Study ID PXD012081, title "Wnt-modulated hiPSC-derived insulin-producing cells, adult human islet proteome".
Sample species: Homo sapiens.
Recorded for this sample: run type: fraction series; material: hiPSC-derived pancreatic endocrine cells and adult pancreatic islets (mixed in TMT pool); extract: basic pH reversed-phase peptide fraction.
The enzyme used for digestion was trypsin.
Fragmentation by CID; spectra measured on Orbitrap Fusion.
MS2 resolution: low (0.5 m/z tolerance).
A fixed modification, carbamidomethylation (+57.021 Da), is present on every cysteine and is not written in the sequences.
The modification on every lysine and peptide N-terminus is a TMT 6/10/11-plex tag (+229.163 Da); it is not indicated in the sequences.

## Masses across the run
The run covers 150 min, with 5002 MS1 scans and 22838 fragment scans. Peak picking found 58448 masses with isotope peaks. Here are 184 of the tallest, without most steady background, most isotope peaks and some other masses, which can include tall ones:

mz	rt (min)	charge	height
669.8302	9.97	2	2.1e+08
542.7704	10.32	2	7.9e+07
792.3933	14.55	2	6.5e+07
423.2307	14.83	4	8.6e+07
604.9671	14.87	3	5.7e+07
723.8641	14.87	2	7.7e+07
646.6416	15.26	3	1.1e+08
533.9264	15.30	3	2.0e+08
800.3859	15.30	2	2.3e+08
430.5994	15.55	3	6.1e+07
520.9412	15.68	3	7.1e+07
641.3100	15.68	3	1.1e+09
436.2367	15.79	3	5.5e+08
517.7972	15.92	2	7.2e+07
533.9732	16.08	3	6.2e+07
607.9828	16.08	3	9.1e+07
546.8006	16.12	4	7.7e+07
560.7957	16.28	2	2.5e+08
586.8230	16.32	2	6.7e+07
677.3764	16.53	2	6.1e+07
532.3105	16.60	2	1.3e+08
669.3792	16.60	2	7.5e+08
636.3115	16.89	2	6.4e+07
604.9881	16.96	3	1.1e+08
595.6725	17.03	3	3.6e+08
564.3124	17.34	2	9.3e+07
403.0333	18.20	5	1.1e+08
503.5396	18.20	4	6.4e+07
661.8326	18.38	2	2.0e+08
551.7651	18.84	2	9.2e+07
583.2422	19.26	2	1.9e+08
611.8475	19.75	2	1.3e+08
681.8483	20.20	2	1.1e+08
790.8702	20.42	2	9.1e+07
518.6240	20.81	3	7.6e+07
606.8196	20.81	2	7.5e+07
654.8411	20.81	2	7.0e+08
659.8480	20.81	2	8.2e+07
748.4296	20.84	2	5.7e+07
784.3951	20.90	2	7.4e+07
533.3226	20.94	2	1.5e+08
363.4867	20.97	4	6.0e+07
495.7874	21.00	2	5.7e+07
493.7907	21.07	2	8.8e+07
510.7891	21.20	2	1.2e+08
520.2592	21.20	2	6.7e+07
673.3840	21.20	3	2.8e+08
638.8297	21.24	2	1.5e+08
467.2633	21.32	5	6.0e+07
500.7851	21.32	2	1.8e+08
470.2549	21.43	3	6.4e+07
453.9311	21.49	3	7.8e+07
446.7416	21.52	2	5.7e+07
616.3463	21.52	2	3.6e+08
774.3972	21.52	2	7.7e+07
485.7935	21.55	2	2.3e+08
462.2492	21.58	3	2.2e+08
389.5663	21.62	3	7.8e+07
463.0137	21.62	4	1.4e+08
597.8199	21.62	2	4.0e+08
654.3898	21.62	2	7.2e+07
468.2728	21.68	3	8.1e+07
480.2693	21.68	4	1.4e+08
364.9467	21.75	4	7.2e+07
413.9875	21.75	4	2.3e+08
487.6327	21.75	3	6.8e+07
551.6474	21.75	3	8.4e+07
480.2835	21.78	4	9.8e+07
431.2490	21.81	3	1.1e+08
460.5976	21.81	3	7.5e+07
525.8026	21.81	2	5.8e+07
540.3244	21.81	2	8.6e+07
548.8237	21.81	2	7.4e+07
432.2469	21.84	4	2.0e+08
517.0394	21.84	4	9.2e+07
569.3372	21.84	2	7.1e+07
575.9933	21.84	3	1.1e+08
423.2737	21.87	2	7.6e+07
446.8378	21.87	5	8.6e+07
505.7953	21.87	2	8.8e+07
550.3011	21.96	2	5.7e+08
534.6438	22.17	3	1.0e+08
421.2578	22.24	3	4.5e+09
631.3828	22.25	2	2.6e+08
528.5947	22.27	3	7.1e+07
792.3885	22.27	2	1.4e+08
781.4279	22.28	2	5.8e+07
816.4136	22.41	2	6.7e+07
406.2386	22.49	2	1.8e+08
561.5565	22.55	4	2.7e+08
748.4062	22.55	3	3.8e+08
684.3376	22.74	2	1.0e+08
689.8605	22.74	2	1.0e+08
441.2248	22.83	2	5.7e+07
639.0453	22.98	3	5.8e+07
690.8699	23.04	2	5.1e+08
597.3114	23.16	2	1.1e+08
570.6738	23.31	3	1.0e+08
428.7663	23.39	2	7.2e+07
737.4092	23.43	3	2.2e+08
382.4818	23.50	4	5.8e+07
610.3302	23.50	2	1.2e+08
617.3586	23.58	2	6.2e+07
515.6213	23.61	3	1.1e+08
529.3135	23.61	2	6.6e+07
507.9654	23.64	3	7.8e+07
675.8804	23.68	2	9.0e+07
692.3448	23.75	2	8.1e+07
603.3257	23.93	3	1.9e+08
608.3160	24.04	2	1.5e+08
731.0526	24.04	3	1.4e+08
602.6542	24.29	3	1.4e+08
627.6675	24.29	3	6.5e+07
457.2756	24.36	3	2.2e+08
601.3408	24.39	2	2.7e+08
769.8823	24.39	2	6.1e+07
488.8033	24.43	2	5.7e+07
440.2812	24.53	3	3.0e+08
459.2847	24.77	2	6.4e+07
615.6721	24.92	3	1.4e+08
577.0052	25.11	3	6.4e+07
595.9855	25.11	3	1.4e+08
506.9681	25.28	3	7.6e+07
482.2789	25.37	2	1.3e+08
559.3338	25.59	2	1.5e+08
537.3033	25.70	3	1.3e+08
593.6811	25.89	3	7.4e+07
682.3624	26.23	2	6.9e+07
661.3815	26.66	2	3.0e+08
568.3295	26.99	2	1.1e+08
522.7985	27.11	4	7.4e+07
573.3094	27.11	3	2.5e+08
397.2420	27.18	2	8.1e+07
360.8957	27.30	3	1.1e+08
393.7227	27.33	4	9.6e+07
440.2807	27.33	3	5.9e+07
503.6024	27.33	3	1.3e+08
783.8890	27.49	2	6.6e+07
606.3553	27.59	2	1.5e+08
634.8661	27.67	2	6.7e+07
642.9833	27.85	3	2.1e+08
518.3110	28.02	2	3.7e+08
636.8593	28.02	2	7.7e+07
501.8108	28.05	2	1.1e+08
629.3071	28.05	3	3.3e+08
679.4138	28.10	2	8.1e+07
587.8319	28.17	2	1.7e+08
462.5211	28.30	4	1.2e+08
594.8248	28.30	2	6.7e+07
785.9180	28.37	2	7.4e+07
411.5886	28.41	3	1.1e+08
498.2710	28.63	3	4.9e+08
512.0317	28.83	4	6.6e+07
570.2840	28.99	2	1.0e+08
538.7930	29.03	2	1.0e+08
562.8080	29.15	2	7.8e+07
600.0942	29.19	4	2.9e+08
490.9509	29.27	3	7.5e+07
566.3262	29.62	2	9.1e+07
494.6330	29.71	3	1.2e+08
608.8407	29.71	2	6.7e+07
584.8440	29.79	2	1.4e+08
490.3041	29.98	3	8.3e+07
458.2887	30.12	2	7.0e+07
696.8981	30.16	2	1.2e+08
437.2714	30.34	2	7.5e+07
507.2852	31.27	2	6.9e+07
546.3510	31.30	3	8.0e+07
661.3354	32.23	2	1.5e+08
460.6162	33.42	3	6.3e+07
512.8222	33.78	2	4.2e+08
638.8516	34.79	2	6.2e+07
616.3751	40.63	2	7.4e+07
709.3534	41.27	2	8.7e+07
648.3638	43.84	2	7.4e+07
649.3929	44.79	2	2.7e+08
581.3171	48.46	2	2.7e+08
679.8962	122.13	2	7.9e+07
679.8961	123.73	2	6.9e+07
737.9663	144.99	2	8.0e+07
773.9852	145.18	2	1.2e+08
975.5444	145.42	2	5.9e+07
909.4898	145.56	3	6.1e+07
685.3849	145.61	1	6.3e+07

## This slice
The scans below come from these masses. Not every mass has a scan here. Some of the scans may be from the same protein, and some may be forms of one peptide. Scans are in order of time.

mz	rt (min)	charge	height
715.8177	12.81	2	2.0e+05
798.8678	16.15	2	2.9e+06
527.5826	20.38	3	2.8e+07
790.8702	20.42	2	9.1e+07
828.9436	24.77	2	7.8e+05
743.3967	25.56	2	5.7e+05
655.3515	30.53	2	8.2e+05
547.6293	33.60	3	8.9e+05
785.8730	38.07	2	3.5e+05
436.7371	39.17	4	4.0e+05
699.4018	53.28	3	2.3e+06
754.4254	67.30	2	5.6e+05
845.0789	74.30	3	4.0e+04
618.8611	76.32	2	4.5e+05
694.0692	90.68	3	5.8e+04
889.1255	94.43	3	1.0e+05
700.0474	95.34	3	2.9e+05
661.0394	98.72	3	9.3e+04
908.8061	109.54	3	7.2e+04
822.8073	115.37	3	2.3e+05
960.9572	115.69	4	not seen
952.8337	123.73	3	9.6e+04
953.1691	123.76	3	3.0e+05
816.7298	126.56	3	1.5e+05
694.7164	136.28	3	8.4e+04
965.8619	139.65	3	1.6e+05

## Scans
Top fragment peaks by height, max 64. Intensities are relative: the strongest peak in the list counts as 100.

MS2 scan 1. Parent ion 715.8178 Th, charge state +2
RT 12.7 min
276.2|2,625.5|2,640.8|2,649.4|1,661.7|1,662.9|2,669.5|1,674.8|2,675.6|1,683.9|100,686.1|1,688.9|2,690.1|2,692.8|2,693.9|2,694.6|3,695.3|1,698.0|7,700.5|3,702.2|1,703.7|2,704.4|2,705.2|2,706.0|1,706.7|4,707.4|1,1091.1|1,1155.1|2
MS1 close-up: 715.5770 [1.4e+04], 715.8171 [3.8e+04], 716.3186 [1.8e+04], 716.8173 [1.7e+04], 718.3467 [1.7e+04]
Ion assignments:
* 706.7 = parent-H2O++
Leading candidate: GM(+15.99)ETCAMETR - 0.30; or GMETCAM(+15.99)ETR - 0.30
Source protein: Cleavage stimulation factor subunit 2 tau variant (CSTF2T, Q9H0L4), if the peptide is right

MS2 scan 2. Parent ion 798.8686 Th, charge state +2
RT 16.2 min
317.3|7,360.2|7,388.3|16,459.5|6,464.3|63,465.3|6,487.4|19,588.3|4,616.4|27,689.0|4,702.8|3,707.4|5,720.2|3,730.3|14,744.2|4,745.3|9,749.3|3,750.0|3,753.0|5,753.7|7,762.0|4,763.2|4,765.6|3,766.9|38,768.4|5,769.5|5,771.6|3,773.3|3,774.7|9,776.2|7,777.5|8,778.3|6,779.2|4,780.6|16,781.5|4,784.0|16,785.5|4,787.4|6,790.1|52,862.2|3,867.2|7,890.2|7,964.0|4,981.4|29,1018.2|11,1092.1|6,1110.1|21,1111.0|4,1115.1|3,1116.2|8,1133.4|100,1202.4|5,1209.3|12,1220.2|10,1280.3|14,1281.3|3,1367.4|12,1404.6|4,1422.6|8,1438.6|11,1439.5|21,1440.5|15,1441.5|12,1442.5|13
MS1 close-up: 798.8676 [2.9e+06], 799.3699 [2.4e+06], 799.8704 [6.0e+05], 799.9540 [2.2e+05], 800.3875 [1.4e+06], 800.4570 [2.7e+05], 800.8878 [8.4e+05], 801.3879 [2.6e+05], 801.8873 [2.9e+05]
Ion assignments:
* 464.3 = y_3
* 707.4 = y_5
* 867.2 = y_6
* 981.4 = y_7
* 1110.1 = y_8
* 1209.3 = y_9
* 1280.3 = y_10
* 388.3 = b_2
* 487.4 = b_3
* 616.4 = b_4
* 730.3 = b_5
* 890.2 = b_6
* 1018.2 = b_7
* 1133.4 = b_8
* 1220.2 = b_9
* 1422.6 = b_10
* 1116.2 = b_8-NH3
* 1202.4 = b_9-H2O
* 1404.6 = b_10-H2O
* 588.3 = a_4
* 790.1 = parent-H2O++
* 465.3 = y_3 isotope
* 1111.0 = y_8 isotope
* 1281.3 = y_10 isotope
Leading candidate: SAVENCQDSW(+15.99)R - 0.90
Source protein: 6-phosphogluconate dehydrogenase, decarboxylating (PGD, P52209)

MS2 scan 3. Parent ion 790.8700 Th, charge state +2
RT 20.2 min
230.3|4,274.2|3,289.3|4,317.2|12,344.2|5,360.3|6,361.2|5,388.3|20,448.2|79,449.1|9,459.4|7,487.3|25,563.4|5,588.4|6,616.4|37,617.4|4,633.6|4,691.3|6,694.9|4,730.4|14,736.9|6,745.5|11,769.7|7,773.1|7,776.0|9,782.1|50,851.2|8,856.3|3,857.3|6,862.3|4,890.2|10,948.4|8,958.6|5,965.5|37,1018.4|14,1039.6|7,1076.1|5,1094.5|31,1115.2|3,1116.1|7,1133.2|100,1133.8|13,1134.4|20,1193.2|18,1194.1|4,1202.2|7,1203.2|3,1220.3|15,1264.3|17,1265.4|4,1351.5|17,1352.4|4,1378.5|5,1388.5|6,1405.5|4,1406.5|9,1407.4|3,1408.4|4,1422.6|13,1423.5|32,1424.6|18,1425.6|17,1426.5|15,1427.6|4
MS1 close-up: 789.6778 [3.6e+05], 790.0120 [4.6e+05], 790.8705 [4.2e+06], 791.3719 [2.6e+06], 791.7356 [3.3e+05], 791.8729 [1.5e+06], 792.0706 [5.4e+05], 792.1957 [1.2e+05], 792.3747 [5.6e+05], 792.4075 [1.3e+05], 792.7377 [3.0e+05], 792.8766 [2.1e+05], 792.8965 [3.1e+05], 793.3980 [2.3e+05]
Against scan 2, this peptide measures about 16.00 Da lighter. The peaks in common include that scan's b_2, b_3, b_4, b_5, b_6, b_7 and b_9. Shifted by that mass: that scan's b_10 to 1406.5, y_3 to 448.2, y_5 to 691.3, y_6 to 851.2, y_7 to 965.5.
Ion assignments:
* 448.2 = y_3
* 563.4 = y_4
* 691.3 = y_5
* 851.2 = y_6
* 965.5 = y_7
* 1094.5 = y_8
* 1264.3 = y_10
* 317.2 = b_1
* 388.3 = b_2
* 487.3 = b_3
* 616.4 = b_4
* 730.4 = b_5
* 890.2 = b_6
* 1018.4 = b_7
* 1220.3 = b_9
* 1406.5 = b_10
* 344.2 = y_2-NH3
* 948.4 = y_7-NH3
* 1388.5 = b_10-H2O
* 289.3 = a_1
* 360.3 = a_2
* 459.4 = a_3
* 588.4 = a_4
* 1378.5 = a_10
* 782.1 = parent-H2O++
* 449.1 = y_3 isotope
* 617.4 = b_4 isotope
* 1265.4 = y_10 isotope
* 1407.4 = b_10 isotope
Leading candidate: SAVENCQDSWR - 0.99
Source protein: 6-phosphogluconate dehydrogenase, decarboxylating (PGD, P52209)

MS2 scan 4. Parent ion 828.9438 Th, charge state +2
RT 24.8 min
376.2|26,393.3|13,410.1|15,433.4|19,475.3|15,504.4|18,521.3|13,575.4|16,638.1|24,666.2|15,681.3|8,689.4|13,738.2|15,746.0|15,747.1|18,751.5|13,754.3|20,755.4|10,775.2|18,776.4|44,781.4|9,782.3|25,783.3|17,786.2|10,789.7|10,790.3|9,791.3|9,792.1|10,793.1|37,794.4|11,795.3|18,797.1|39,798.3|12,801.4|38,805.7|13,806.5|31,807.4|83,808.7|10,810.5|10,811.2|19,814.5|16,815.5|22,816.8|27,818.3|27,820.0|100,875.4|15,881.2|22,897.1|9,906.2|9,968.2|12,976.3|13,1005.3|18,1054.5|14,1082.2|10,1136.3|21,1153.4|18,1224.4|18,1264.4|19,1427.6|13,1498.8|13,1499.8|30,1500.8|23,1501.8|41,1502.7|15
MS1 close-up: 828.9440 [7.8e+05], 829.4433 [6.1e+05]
Ion assignments:
* 376.2 = y_1
* 433.4 = y_2
* 504.4 = y_3
* 575.4 = y_4
* 689.4 = y_5
* 776.4 = y_6
* 875.4 = y_7
* 393.3 = b_1
* 521.3 = b_2
* 681.3 = b_3
* 782.3 = b_4
* 881.2 = b_5
* 968.2 = b_6
* 1153.4 = b_8
* 1224.4 = b_9
* 754.3 = a_4
* 1264.4 = y_10 or b_10-NH3
* 820.0 = parent-H2O++
Leading candidate: YQCTVSNAAGK - 0.99
Source protein: Hemicentin-1 (HMCN1, Q96RW7)

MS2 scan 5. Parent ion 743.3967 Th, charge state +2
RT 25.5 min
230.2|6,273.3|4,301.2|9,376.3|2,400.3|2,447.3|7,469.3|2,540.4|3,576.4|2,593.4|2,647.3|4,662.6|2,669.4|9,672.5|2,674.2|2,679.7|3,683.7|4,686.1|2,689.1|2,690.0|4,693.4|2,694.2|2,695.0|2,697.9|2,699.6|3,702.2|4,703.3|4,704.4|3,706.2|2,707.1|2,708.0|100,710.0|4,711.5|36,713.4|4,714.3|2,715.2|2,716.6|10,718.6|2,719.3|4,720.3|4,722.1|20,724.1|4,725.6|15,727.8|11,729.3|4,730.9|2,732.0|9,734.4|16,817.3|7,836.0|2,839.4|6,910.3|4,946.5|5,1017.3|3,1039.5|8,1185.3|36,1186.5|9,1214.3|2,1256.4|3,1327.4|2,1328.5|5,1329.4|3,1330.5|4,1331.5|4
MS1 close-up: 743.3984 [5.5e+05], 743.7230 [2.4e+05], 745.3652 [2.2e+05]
Ion assignments:
* 447.3 = y_5
* 647.3 = y_7
* 817.3 = y_9
* 946.5 = y_10
* 1185.3 = y_13
* 301.2 = b_1
* 469.3 = b_3
* 540.4 = b_4
* 669.4 = b_5
* 839.4 = b_7
* 1039.5 = b_9
* 729.3 = y_8-NH3
* 273.3 = a_1
* 734.4 = parent-H2O++
* 1186.5 = y_13 isotope
Leading candidate: APAAEAVAEGASGR - 0.99
Source protein: G patch domain and ankyrin repeat-containing protein 1 (GPANK1, O95872)

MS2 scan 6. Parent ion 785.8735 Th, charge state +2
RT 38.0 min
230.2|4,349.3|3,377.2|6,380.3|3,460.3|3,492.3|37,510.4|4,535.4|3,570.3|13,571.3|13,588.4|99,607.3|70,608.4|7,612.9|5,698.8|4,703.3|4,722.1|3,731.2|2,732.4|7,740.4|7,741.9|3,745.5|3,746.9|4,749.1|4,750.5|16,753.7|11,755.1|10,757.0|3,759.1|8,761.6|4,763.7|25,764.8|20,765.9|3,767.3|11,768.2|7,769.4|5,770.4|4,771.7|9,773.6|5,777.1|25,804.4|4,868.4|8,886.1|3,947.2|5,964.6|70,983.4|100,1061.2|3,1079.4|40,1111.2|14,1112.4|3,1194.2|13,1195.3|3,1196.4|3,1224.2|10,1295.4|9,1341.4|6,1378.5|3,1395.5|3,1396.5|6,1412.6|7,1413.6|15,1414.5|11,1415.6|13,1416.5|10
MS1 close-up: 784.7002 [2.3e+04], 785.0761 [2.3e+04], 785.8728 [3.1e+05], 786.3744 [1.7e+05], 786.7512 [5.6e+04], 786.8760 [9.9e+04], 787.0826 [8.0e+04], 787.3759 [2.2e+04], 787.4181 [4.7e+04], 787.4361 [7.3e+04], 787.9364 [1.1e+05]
Ion assignments:
* 460.3 = y_4
* 588.4 = y_5
* 703.3 = y_6
* 804.4 = y_7
* 964.6 = y_8
* 1079.4 = y_9
* 1194.2 = y_10
* 377.2 = b_1
* 492.3 = b_2
* 607.3 = b_3
* 767.3 = b_4
* 868.4 = b_5
* 983.4 = b_6
* 1111.2 = b_7
* 1295.4 = b_9
* 1396.5 = b_10
* 570.3 = y_5-H2O
* 1378.5 = b_10-H2O
* 349.3 = a_1
* 777.1 = parent-H2O++
* 608.4 = b_3 isotope
* 768.2 = b_4 isotope
* 1195.3 = y_10 isotope
Leading candidate: FDDCTDQLATR - 0.99
Source protein: Probable ATP-dependent RNA helicase DHX35 (DHX35, Q9H5Z1)

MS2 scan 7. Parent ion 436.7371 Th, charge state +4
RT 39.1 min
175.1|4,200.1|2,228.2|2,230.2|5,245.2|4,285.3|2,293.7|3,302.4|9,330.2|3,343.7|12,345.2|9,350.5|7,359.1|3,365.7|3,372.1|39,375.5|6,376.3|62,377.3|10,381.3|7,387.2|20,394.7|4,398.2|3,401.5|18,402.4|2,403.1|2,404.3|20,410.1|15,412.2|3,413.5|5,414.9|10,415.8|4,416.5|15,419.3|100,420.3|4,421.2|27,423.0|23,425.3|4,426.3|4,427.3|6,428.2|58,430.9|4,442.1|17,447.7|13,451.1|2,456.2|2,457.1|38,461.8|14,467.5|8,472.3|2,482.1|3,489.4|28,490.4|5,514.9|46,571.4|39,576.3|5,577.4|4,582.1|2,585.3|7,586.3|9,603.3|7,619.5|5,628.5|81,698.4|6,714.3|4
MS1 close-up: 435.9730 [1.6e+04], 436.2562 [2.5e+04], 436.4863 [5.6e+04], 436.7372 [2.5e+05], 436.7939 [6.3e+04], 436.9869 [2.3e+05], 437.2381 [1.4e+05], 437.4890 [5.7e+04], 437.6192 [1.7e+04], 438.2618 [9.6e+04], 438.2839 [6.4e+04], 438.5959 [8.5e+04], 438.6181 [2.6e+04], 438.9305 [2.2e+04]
Ion assignments:
* 376.3 = y_1
* 489.4 = y_2
* 603.3 = y_3
* 302.4 = y_3++
* 467.5 = y_9+++
* 345.2 = b_1
* 482.1 = b_2
* 514.9 = b_6++
* 343.7 = b_6+++
* 571.4 = b_7++
* 628.5 = b_8++
* 419.3 = b_8+++
* 457.1 = b_9+++
* 586.3 = y_3-NH3
* 377.3 = y_1 isotope
* 490.4 = y_2 isotope
Leading candidate: DHHFDM(+15.99)INIK - 0.98
Source protein: NADH dehydrogenase [ubiquinone] 1 alpha subcomplex assembly factor 4 (NDUFAF4, Q9P032)

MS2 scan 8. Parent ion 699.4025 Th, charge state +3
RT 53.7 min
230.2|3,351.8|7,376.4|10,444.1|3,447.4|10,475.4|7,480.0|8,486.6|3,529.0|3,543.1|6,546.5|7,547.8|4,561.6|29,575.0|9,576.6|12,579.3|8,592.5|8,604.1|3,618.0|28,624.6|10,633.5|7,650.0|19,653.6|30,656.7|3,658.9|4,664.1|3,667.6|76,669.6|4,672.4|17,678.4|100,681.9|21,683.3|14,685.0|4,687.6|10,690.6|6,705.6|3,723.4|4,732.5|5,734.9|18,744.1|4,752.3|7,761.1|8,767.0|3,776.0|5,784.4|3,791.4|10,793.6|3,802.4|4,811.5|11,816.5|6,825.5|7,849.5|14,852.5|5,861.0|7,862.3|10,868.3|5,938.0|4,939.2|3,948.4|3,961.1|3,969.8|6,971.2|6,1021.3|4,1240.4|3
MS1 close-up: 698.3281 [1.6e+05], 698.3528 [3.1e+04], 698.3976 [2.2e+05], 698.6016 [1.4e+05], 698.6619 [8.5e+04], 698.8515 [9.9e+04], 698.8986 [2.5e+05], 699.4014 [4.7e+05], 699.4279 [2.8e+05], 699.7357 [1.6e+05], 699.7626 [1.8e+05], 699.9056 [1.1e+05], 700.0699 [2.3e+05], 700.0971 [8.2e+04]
Ion assignments:
* 376.4 = y_1
* 447.4 = y_2
* 546.5 = y_3
* 633.5 = y_4
* 575.0 = b_6++
* 681.9 = b_8++
* 732.5 = b_9++
* 776.0 = b_10++
* 825.5 = b_11++
* 861.0 = b_12++
* 624.6 = y_10++ or b_7++
* 849.5 = y_6 or b_3
Leading candidate: KDM(+15.99)EGLVDTSVAK - 0.99
Source protein: Tuberin (TSC2, P49815)

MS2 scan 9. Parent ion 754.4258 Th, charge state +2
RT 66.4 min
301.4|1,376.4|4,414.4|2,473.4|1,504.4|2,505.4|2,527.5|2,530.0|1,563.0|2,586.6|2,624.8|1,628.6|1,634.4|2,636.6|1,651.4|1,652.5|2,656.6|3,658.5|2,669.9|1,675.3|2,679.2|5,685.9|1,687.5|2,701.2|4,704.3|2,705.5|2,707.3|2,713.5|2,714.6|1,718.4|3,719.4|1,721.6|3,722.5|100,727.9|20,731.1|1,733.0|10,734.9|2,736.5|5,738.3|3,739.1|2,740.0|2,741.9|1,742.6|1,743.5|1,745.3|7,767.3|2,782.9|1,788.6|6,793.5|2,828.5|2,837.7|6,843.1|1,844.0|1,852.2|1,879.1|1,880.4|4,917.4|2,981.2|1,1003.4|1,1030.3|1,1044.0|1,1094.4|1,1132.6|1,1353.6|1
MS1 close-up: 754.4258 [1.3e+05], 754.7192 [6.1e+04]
Ion assignments:
* 376.4 = y_1
* 505.4 = y_2
* 527.5 = b_3
* 656.6 = b_4
Leading candidate: ALLEM(+15.99)AEEK - 0.90
Source protein: Alpha-taxilin (TXLNA, P40222)

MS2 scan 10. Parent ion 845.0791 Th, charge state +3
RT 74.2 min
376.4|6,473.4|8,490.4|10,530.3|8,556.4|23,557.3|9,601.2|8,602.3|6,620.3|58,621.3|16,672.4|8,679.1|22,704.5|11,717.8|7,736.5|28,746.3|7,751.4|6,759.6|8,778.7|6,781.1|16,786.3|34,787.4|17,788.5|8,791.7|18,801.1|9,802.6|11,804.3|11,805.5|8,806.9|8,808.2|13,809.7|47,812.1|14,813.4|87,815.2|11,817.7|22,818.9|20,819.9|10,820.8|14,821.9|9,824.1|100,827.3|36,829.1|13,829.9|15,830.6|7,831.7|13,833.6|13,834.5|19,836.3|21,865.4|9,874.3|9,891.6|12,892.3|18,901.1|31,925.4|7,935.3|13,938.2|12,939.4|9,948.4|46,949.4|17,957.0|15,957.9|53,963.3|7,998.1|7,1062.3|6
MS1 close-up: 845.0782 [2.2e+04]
Ion assignments:
* 376.4 = y_1
* 834.5 = y_5
* 490.4 = b_6++
* 679.1 = b_9++
* 736.5 = b_10++
* 786.3 = b_11++
* 901.1 = b_13++
* 957.9 = b_14++
* 948.4 = b_14-H2O++
* 620.3 = y_3 or a_3
Leading candidate: RM(+15.99)DSEDVYDDVETIPM(+15.99)K - 0.99
Source protein: Prominin-1 (PROM1, O43490)

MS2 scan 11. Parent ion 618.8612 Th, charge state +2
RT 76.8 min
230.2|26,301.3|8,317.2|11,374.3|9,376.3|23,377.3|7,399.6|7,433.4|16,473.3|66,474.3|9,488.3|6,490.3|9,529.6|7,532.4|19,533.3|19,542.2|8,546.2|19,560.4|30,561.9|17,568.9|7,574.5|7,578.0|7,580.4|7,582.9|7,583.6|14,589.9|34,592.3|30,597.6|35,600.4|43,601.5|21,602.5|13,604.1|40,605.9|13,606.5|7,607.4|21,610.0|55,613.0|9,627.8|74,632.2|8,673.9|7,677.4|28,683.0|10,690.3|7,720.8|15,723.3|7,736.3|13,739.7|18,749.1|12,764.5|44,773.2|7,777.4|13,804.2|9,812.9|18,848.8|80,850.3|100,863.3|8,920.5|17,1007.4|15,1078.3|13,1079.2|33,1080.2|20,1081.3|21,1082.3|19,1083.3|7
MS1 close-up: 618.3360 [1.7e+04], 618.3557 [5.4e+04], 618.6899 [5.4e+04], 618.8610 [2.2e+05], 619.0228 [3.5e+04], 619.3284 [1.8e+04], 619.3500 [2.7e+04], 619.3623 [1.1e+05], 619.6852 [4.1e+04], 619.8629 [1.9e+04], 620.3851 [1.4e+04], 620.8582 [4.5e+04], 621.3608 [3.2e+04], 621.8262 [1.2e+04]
Ion assignments:
* 376.3 = y_1
* 473.3 = y_2
* 677.4 = y_4
* 920.5 = y_6
* 317.2 = b_1
* 374.3 = b_2
* 560.4 = b_3
* 764.5 = b_5
* 542.2 = b_3-H2O
* 532.4 = a_3
* 610.0 = parent-H2O++
* 377.3 = y_1 isotope
* 474.3 = y_2 isotope
Leading candidate: SGWGFPK - 0.95
Source protein: m7GpppN-mRNA hydrolase (DCP2, Q8IU60)

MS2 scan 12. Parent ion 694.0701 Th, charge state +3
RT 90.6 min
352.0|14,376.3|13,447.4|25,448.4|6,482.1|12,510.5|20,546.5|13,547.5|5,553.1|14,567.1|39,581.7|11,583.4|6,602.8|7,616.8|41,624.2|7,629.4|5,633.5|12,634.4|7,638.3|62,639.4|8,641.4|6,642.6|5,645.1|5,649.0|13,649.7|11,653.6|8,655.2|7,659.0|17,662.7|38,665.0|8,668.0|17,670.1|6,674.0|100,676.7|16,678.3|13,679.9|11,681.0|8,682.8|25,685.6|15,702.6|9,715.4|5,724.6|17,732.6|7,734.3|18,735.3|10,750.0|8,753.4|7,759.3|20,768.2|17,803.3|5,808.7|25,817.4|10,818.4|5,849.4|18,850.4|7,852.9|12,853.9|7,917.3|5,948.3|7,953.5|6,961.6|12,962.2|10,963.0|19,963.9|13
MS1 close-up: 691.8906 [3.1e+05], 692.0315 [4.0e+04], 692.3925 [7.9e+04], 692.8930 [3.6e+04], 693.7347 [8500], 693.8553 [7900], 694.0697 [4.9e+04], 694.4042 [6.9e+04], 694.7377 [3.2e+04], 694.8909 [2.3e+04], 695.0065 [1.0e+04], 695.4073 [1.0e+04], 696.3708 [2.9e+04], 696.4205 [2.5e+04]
Against scan 8, this peptide measures about 16.00 Da lighter. The peaks in common include that scan's y_1, y_2, y_3 and y_4. Moved by the same mass, divided by the ion's charge: that scan's b_6++ to 567.1, b_8++ to 674.0, b_9++ to 724.6, b_10++ to 768.2, b_11++ to 817.4.
Ion assignments:
* 376.3 = y_1
* 447.4 = y_2
* 546.5 = y_3
* 633.5 = y_4
* 734.3 = y_5
* 849.4 = y_6
* 702.6 = b_2
* 352.0 = b_2++
* 482.1 = b_4++
* 510.5 = b_5++
* 567.1 = b_6++
* 616.8 = b_7++
* 674.0 = b_8++
* 724.6 = b_9++
* 768.2 = b_10++
* 817.4 = b_11++
* 852.9 = b_12++
* 448.4 = y_2 isotope
* 547.5 = y_3 isotope
* 735.3 = y_5 isotope
* 850.4 = y_6 isotope
Leading candidate: KDMEGLVDTSVAK - 0.99
Source protein: Tuberin (TSC2, P49815)

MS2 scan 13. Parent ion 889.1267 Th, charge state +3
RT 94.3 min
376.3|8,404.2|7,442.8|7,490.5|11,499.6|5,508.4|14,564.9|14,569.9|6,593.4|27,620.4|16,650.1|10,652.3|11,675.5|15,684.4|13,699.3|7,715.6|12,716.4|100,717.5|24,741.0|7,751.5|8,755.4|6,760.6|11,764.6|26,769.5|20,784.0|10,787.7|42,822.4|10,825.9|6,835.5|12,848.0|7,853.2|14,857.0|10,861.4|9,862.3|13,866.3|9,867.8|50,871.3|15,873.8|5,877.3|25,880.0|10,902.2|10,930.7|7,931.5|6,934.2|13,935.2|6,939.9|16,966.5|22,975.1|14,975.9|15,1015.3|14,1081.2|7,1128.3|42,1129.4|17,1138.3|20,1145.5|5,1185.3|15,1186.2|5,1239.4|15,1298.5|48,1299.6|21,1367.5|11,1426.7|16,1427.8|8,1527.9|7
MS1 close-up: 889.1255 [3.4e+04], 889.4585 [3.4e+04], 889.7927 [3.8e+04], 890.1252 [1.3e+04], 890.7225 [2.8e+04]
Ion assignments:
* 716.4 = y_4
* 934.2 = y_6
* 1081.2 = y_7
* 1138.3 = y_8
* 569.9 = y_8++
* 1239.4 = y_9
* 620.4 = y_9++
* 1367.5 = y_10
* 684.4 = y_10++
* 741.0 = y_11++
* 769.5 = y_12++
* 825.9 = y_13++
* 404.2 = b_2
* 902.2 = b_7
* 1015.3 = b_8
* 1128.3 = b_9
* 564.9 = b_9++
* 1185.3 = b_10
* 593.4 = b_10++
* 1298.5 = b_11
* 650.1 = b_11++
* 1426.7 = b_12
* 1527.9 = b_13
* 764.6 = b_13++
* 866.3 = b_15++
* 975.9 = b_17++
* 1145.5 = b_20++
* 699.3 = y_4-NH3
* 755.4 = b_13-H2O++
* 784.0 = b_14-H2O++
* 966.5 = b_17-H2O++
* 376.3 = y_1 or a_2
* 787.7 = y_5 or b_6
* 939.9 = y_15++ or b_16++
* 717.5 = y_4 isotope
* 935.2 = y_6 isotope
* 1129.4 = b_9 isotope
* 1186.2 = b_10 isotope
* 1299.6 = b_11 isotope
* 1427.8 = b_12 isotope
Leading candidate: SSPGTQDLLGIQTGM(+15.99)M(+15.99)APENK - 0.99
Source protein: Centrosomal protein of 170 kDa (CEP170, Q5SW79)

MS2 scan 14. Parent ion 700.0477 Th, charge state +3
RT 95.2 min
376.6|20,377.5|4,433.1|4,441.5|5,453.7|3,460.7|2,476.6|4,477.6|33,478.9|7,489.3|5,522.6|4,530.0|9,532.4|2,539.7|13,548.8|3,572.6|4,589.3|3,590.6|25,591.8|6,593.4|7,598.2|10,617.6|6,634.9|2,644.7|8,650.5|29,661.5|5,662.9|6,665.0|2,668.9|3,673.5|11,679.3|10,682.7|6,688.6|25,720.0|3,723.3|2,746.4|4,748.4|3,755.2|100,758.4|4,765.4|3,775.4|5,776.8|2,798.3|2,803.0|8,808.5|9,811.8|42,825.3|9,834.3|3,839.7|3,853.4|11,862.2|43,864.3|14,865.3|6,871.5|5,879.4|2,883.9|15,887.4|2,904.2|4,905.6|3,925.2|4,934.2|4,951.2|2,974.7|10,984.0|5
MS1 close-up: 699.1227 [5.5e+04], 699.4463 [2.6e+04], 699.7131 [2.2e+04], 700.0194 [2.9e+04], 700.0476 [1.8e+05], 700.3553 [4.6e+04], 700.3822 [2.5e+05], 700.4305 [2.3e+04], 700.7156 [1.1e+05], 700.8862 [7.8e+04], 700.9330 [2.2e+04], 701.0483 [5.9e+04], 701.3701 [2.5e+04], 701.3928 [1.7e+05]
Ion assignments:
* 376.6 = y_1
* 477.6 = y_2
* 590.6 = y_3
* 661.5 = y_4
* 598.2 = b_9++
* 755.2 = b_12++
* 811.8 = b_13++
* 572.6 = y_3-H2O
* 539.7 = b_8-H2O++
* 591.8 = y_3 isotope
Leading candidate: M(+15.99)M(+15.99)QLVSSGVENALTK - 0.99
Source protein: Perilipin-2 (PLIN2, Q99541)

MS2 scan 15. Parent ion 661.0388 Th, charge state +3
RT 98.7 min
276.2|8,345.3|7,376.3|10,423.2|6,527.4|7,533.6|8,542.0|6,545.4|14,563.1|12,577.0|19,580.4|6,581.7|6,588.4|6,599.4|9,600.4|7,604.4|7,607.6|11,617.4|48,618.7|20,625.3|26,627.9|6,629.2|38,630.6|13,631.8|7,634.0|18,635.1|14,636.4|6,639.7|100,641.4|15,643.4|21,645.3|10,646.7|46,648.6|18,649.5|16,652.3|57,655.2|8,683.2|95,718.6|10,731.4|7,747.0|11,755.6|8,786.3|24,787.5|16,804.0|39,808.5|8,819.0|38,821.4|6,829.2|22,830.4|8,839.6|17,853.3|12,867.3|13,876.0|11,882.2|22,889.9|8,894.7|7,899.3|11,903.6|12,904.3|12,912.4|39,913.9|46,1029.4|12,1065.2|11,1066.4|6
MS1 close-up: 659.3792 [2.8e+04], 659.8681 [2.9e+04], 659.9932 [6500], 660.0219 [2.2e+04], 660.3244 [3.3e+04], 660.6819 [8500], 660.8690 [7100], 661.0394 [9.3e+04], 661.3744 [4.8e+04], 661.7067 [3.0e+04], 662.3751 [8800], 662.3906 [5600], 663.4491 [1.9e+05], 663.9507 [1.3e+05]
Ion assignments:
* 276.2 = y_2
* 617.4 = y_5
* 829.2 = y_7
* 542.0 = y_9++
* 819.0 = y_14++
* 345.3 = b_1
* 545.4 = b_3
* 786.3 = b_5
* 899.3 = b_6
* 577.0 = b_8++
* 625.3 = b_9++
* 683.2 = b_10++
* 747.0 = b_11++
* 804.0 = b_12++
* 904.3 = b_14++
* 599.4 = y_5-H2O
* 527.4 = b_3-H2O
* 655.2 = parent-H2O+++
* 830.4 = y_7 isotope
Leading candidate: DLSIQLPRPDQNVTR - 0.99
Source protein: Band 4.1-like protein 4A (EPB41L4A, Q9HCS5)

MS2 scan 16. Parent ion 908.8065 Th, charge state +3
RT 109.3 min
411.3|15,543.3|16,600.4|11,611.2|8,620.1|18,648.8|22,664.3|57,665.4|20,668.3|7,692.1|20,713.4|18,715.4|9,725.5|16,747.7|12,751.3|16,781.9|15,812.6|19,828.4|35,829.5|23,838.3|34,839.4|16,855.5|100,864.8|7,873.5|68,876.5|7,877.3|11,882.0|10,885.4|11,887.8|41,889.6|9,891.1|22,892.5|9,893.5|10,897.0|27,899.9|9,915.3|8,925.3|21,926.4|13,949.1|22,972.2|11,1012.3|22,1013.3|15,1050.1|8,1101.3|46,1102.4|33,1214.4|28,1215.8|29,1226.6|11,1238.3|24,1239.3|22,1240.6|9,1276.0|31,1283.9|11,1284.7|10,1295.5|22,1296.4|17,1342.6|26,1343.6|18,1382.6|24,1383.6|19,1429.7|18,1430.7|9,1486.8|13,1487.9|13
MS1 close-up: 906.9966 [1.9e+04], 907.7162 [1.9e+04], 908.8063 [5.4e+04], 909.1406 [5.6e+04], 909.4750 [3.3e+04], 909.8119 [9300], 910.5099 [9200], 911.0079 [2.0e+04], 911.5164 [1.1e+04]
Ion assignments:
* 411.3 = y_3
* 664.3 = y_6
* 751.3 = y_7
* 838.3 = y_8
* 925.3 = y_9
* 1012.3 = y_10
* 1238.3 = y_12
* 620.1 = y_12++
* 1295.5 = y_13
* 1382.6 = y_14
* 692.1 = y_14++
* 812.6 = y_16++
* 877.3 = y_17++
* 949.1 = y_19++
* 543.3 = b_3
* 600.4 = b_4
* 713.4 = b_5
* 828.4 = b_6
* 915.3 = b_7
* 972.2 = b_8
* 1101.3 = b_9
* 1214.4 = b_10
* 1342.6 = b_11
* 1429.7 = b_12
* 715.4 = b_12++
* 1486.8 = b_13
* 1276.0 = b_24++
* 665.4 = y_6 isotope
* 829.5 = b_6 isotope
* 839.4 = y_8 isotope
* 926.4 = y_9 isotope
* 1013.3 = y_10 isotope
* 1102.4 = b_9 isotope
* 1239.3 = y_12 isotope
* 1296.4 = y_13 isotope
* 1343.6 = b_11 isotope
* 1383.6 = y_14 isotope
* 1430.7 = b_12 isotope
* 1487.9 = b_13 isotope
Leading candidate: SLLGLDSGELQSGPESSSSPGVHVR - 0.99
Source protein: Tuberin (TSC2, P49815)

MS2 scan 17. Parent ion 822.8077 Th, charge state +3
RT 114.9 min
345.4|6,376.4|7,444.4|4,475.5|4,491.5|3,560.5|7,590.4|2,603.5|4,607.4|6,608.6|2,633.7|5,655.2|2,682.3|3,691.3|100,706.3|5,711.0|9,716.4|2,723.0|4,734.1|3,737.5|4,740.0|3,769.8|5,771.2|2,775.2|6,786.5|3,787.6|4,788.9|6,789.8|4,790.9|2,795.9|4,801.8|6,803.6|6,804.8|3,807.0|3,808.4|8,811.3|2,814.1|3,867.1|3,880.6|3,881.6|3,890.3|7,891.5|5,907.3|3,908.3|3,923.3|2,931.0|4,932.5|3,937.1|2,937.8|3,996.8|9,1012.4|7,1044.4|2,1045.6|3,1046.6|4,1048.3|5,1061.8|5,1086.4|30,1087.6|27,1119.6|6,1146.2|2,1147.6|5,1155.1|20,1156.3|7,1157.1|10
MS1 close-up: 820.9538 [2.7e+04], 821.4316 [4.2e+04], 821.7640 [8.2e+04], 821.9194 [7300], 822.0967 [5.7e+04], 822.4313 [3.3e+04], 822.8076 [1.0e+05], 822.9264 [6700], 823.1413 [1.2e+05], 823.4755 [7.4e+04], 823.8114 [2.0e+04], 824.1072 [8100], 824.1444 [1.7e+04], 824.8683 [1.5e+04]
Ion assignments:
* 376.4 = y_1
* 475.5 = y_2
* 603.5 = y_3
* 716.4 = y_4
* 1086.4 = y_8
* 1061.8 = y_15++
* 345.4 = b_1
* 444.4 = b_2
* 607.4 = b_3
* 691.3 = b_8++
* 996.8 = b_14++
Leading candidate: DVYVDSKDPVSSLQVK - 0.99
Source protein: NADH dehydrogenase [ubiquinone] 1 alpha subcomplex assembly factor 4 (NDUFAF4, Q9P032)

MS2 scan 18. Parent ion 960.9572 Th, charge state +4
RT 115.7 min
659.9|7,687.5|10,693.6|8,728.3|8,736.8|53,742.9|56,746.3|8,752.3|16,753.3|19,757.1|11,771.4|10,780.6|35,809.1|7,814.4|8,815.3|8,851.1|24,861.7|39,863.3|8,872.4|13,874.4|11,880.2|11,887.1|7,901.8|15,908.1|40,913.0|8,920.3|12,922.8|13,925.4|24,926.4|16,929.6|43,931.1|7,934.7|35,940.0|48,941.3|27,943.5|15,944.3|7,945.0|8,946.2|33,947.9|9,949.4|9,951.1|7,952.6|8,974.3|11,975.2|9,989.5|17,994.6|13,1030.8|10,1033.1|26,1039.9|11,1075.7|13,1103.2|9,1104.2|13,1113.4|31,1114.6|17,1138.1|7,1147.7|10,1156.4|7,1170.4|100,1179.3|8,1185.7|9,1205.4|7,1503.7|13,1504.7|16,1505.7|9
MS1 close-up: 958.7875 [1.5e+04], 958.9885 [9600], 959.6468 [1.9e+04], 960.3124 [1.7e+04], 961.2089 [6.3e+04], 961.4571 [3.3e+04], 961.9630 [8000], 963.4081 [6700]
Ion assignments:
* 746.3 = y_6
* 861.7 = y_7
* 974.3 = y_8
* 1503.7 = y_13
* 752.3 = y_13++
* 809.1 = y_14++
* 814.4 = b_6
* 757.1 = b_11++
* 659.9 = b_15+++
* 1039.9 = b_16++
* 693.6 = b_16+++
* 1113.4 = b_17++
* 728.3 = y_6-H2O
* 1104.2 = b_17-H2O++
Leading candidate: DIASTPHELYRN(+0.98)DYATM(+15.99)LPDSTEIDQDTINR - 0.55; or DIASTPHELYR(+0.98)NDYATM(+15.99)LPDSTEIDQDTINR - 0.15
Source protein: Collagen alpha-2(VI) chain (COL6A2, P12110), if the peptide is right

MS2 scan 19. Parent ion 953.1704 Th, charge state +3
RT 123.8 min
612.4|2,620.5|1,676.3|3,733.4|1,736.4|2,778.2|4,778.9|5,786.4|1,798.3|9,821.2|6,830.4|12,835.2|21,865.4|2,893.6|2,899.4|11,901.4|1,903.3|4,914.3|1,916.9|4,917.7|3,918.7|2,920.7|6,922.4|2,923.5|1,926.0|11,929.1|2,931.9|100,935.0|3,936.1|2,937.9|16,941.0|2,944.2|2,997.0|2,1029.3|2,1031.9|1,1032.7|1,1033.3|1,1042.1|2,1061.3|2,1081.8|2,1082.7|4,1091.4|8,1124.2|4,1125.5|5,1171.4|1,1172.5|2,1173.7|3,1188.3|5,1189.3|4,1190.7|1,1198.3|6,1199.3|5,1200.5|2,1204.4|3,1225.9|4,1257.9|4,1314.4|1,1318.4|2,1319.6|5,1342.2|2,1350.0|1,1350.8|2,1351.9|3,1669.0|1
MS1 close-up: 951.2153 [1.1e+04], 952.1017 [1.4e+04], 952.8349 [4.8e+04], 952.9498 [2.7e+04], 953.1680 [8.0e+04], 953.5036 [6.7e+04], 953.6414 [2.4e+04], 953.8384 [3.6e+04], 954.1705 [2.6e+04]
Ion assignments:
* 676.3 = y_5
* 1091.4 = y_9
* 1188.3 = y_10
* 830.4 = y_12++
* 1125.5 = y_17++
* 865.4 = b_5
* 1198.3 = b_8
* 835.2 = b_10++
* 1189.3 = y_10 isotope
* 1199.3 = b_8 isotope
Leading candidate: LYTEEAFDKLPQSTVPEM(+15.99)QR isolated at M+1 - 0.65; or LYTEEAFDKLPQ(+0.98)STVPEM(+15.99)QR - 0.15; or LYTEEAFDKLPQSTVP(+15.99)EMQR isolated at M+1 - 0.15
Source protein: Probable ATP-dependent RNA helicase DHX35 (DHX35, Q9H5Z1)

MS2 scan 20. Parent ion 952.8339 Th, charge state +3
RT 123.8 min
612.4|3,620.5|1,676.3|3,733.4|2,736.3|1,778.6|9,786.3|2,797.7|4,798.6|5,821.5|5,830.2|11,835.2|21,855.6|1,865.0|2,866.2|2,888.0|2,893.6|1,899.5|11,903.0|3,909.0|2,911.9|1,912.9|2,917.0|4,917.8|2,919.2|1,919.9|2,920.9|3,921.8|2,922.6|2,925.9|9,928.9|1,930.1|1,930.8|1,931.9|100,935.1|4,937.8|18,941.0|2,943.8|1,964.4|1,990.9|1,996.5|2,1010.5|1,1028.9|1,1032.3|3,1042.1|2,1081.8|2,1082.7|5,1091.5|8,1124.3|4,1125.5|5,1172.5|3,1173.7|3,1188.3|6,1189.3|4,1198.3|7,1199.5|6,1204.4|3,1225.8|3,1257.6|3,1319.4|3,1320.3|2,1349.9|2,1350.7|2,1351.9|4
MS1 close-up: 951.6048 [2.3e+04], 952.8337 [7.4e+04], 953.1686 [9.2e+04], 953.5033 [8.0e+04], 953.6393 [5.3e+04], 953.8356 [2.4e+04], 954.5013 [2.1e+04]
Ion assignments:
* 1188.3 = y_10
* 830.2 = y_12++
* 1125.5 = y_17++
* 1257.6 = y_19++
* 1198.3 = b_8
* 835.2 = b_10++
* 1189.3 = y_10 isotope
Leading candidate: LYTEEAFDKLPQSTVPEM(+15.99)QR - 0.99
Source protein: Probable ATP-dependent RNA helicase DHX35 (DHX35, Q9H5Z1)

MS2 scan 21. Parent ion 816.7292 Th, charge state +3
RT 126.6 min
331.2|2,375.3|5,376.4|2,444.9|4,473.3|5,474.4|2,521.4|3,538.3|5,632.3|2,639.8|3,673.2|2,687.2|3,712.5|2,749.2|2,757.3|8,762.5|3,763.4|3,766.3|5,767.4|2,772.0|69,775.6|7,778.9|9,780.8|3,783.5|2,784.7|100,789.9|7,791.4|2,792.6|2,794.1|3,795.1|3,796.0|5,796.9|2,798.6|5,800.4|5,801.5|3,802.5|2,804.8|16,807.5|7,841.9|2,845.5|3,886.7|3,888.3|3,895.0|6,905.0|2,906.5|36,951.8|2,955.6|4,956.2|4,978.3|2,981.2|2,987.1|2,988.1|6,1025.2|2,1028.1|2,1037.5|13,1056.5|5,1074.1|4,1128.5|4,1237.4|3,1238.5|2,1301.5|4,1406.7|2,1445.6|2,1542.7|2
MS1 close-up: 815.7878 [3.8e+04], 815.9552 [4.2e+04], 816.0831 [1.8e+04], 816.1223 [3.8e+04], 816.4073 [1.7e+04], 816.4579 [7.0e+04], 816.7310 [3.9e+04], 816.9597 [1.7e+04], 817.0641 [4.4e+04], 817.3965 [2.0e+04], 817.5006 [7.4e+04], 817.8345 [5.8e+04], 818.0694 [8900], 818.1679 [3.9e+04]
Ion assignments:
* 375.3 = y_3
* 538.3 = y_4
* 766.3 = y_6
* 1445.6 = y_11
* 1542.7 = y_12
* 772.0 = y_12++
* 906.5 = b_8
* 792.6 = b_13++
* 1037.5 = b_17++
* 521.4 = y_4-NH3
* 767.4 = y_6 isotope
Leading candidate: SIGSSGTSPPYCCVDLYSLR - 0.90
Source protein: BCAS3 microtubule associated cell migration factor (BCAS3, Q9H6U6)

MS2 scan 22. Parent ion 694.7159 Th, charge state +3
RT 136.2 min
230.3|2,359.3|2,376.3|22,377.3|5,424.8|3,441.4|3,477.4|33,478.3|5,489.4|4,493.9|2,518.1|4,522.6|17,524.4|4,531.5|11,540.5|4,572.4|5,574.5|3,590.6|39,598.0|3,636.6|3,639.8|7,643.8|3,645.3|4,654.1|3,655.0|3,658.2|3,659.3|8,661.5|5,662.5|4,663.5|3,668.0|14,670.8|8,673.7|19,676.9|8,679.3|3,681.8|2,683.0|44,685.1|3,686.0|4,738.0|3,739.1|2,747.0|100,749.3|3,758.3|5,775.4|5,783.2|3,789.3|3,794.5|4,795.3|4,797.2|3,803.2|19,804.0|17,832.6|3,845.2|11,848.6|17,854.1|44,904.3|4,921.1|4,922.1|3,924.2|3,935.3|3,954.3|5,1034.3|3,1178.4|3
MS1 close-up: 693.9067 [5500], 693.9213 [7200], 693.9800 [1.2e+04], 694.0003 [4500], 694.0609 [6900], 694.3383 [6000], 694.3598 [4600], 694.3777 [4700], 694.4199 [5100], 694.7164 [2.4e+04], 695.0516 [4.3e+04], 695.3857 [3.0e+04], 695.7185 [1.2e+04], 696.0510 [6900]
Against scan 14, the neutral mass is about 16.00 Da lighter. Recurring here: scan 14's y_1, y_2, y_3 and y_4. Shifted by that mass, divided by the ion's charge: scan 14's b_12++ to 747.0.
Ion assignments:
* 376.3 = y_1
* 477.4 = y_2
* 590.6 = y_3
* 661.5 = y_4
* 574.5 = y_9++
* 848.6 = b_5
* 747.0 = b_12++
* 803.2 = b_13++
* 359.3 = y_1-NH3
* 522.6 = y_8-NH3++
* 794.5 = b_13-H2O++
* 845.2 = b_14-H2O++ or y_14-NH3++
* 478.3 = y_2 isotope
Leading candidate: M(+15.99)MQLVSSGVENALTK - 0.80; or MM(+15.99)QLVSSGVENALTK - 0.15
Source protein: Perilipin-2 (PLIN2, Q99541)

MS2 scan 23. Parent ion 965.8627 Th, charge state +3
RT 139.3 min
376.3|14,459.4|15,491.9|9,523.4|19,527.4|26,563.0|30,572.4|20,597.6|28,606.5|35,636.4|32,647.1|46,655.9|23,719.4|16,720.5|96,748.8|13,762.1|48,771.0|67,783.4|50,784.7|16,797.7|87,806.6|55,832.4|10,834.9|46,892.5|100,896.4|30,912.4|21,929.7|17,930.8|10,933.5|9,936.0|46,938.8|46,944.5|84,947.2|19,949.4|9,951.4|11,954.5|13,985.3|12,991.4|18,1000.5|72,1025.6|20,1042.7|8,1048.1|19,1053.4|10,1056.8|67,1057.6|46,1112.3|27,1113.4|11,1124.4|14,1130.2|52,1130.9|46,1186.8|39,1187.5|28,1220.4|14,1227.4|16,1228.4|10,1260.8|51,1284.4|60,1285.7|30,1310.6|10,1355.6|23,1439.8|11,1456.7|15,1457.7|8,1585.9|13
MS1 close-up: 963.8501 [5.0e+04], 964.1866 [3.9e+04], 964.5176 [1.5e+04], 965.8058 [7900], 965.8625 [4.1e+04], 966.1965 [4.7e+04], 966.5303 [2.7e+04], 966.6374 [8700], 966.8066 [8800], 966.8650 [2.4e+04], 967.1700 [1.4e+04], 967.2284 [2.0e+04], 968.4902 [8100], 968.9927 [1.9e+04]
Ion assignments:
* 376.3 = y_1
* 523.4 = y_2
* 636.4 = y_3
* 783.4 = y_4
* 896.4 = y_5
* 1025.6 = y_6
* 1112.3 = y_7
* 1227.4 = y_8
* 1284.4 = y_9
* 1355.6 = y_10
* 1456.7 = y_11
* 1585.9 = y_12
* 491.9 = b_5++
* 527.4 = b_6++
* 563.0 = b_7++
* 606.5 = b_8++
* 1310.6 = b_9
* 655.9 = b_9++
* 1439.8 = b_10
* 720.5 = b_10++
* 771.0 = b_11++
* 806.6 = b_12++
* 834.9 = b_13++
* 892.5 = b_14++
* 936.0 = b_15++
* 1000.5 = b_16++
* 1056.8 = b_17++
* 1130.9 = b_18++
* 1187.5 = b_19++
* 1260.8 = b_20++
* 762.1 = b_11-H2O++
* 991.4 = b_16-H2O++
* 1048.1 = b_17-H2O++
* 954.5 = a_5
* 1113.4 = y_7 isotope
* 1228.4 = y_8 isotope
* 1457.7 = y_11 isotope
Leading candidate: KN(-17.03)GQLAASVETAGDSELFLM(+15.99)K - 0.50; or KNGQ(-17.03)LAASVETAGDSELFLM(+15.99)K - 0.20
Source protein: Fascin (FSCN1, Q16658), if the peptide is right

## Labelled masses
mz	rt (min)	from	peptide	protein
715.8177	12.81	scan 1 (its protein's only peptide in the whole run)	GM(+15.99)ETCAMETR (only a guess)	CSTF2T, if the peptide is right (rests on one peptide)
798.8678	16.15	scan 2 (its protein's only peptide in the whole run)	SAVENCQDSW(+15.99)R	PGD (rests on one peptide)
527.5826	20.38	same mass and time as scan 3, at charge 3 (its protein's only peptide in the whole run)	SAVENCQDSWR	PGD (rests on one peptide)
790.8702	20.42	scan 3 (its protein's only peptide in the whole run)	SAVENCQDSWR	PGD (rests on one peptide)
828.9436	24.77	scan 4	YQCTVSNAAGK	HMCN1
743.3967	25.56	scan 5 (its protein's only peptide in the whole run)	APAAEAVAEGASGR	GPANK1 (rests on one peptide)
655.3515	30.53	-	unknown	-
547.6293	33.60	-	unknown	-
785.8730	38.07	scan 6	FDDCTDQLATR	DHX35
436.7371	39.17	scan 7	DHHFDM(+15.99)INIK	NDUFAF4
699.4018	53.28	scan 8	KDM(+15.99)EGLVDTSVAK	TSC2
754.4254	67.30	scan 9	ALLEM(+15.99)AEEK	TXLNA
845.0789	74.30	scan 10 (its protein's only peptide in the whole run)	RM(+15.99)DSEDVYDDVETIPM(+15.99)K	PROM1 (rests on one peptide)
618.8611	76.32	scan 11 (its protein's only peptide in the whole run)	SGWGFPK	DCP2 (rests on one peptide)
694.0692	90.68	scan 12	KDMEGLVDTSVAK	TSC2
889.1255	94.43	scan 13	SSPGTQDLLGIQTGM(+15.99)M(+15.99)APENK	CEP170
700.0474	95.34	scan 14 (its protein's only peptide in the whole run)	M(+15.99)M(+15.99)QLVSSGVENALTK	PLIN2 (rests on one peptide)
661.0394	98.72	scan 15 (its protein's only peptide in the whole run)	DLSIQLPRPDQNVTR	EPB41L4A (rests on one peptide)
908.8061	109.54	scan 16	SLLGLDSGELQSGPESSSSPGVHVR	TSC2
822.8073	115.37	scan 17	DVYVDSKDPVSSLQVK	NDUFAF4
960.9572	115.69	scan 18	DIASTPHELYRN(+0.98)DYATM(+15.99)LPDSTEIDQDTINR (uncertain)	COL6A2, if the peptide is right
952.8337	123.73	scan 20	LYTEEAFDKLPQSTVPEM(+15.99)QR	DHX35
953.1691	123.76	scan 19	LYTEEAFDKLPQSTVPEM(+15.99)QR isolated at M+1 (modification uncertain)	DHX35
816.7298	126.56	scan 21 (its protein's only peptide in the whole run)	SIGSSGTSPPYCCVDLYSLR	BCAS3 (rests on one peptide)
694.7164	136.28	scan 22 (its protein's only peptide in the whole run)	M(+15.99)MQLVSSGVENALTK (site uncertain)	PLIN2 (rests on one peptide)
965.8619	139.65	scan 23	KN(-17.03)GQLAASVETAGDSELFLM(+15.99)K (uncertain)	FSCN1, if the peptide is right

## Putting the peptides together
- Scans 6, 19 and 20: 2 peptides of Probable ATP-dependent RNA helicase DHX35 (DHX35, Q9H5Z1). These scans cover residues 138-148 and 405-424 of its 703 residues.
- Scans 7 and 17: 2 peptides of NADH dehydrogenase [ubiquinone] 1 alpha subcomplex assembly factor 4 (NDUFAF4, Q9P032). These scans cover residues 67-82 and 98-107 of its 175 residues.
- Scans 8, 12 and 16: 2 peptides of Tuberin (TSC2, P49815). These scans cover residues 1079-1103 and 1689-1701 of its 1807 residues.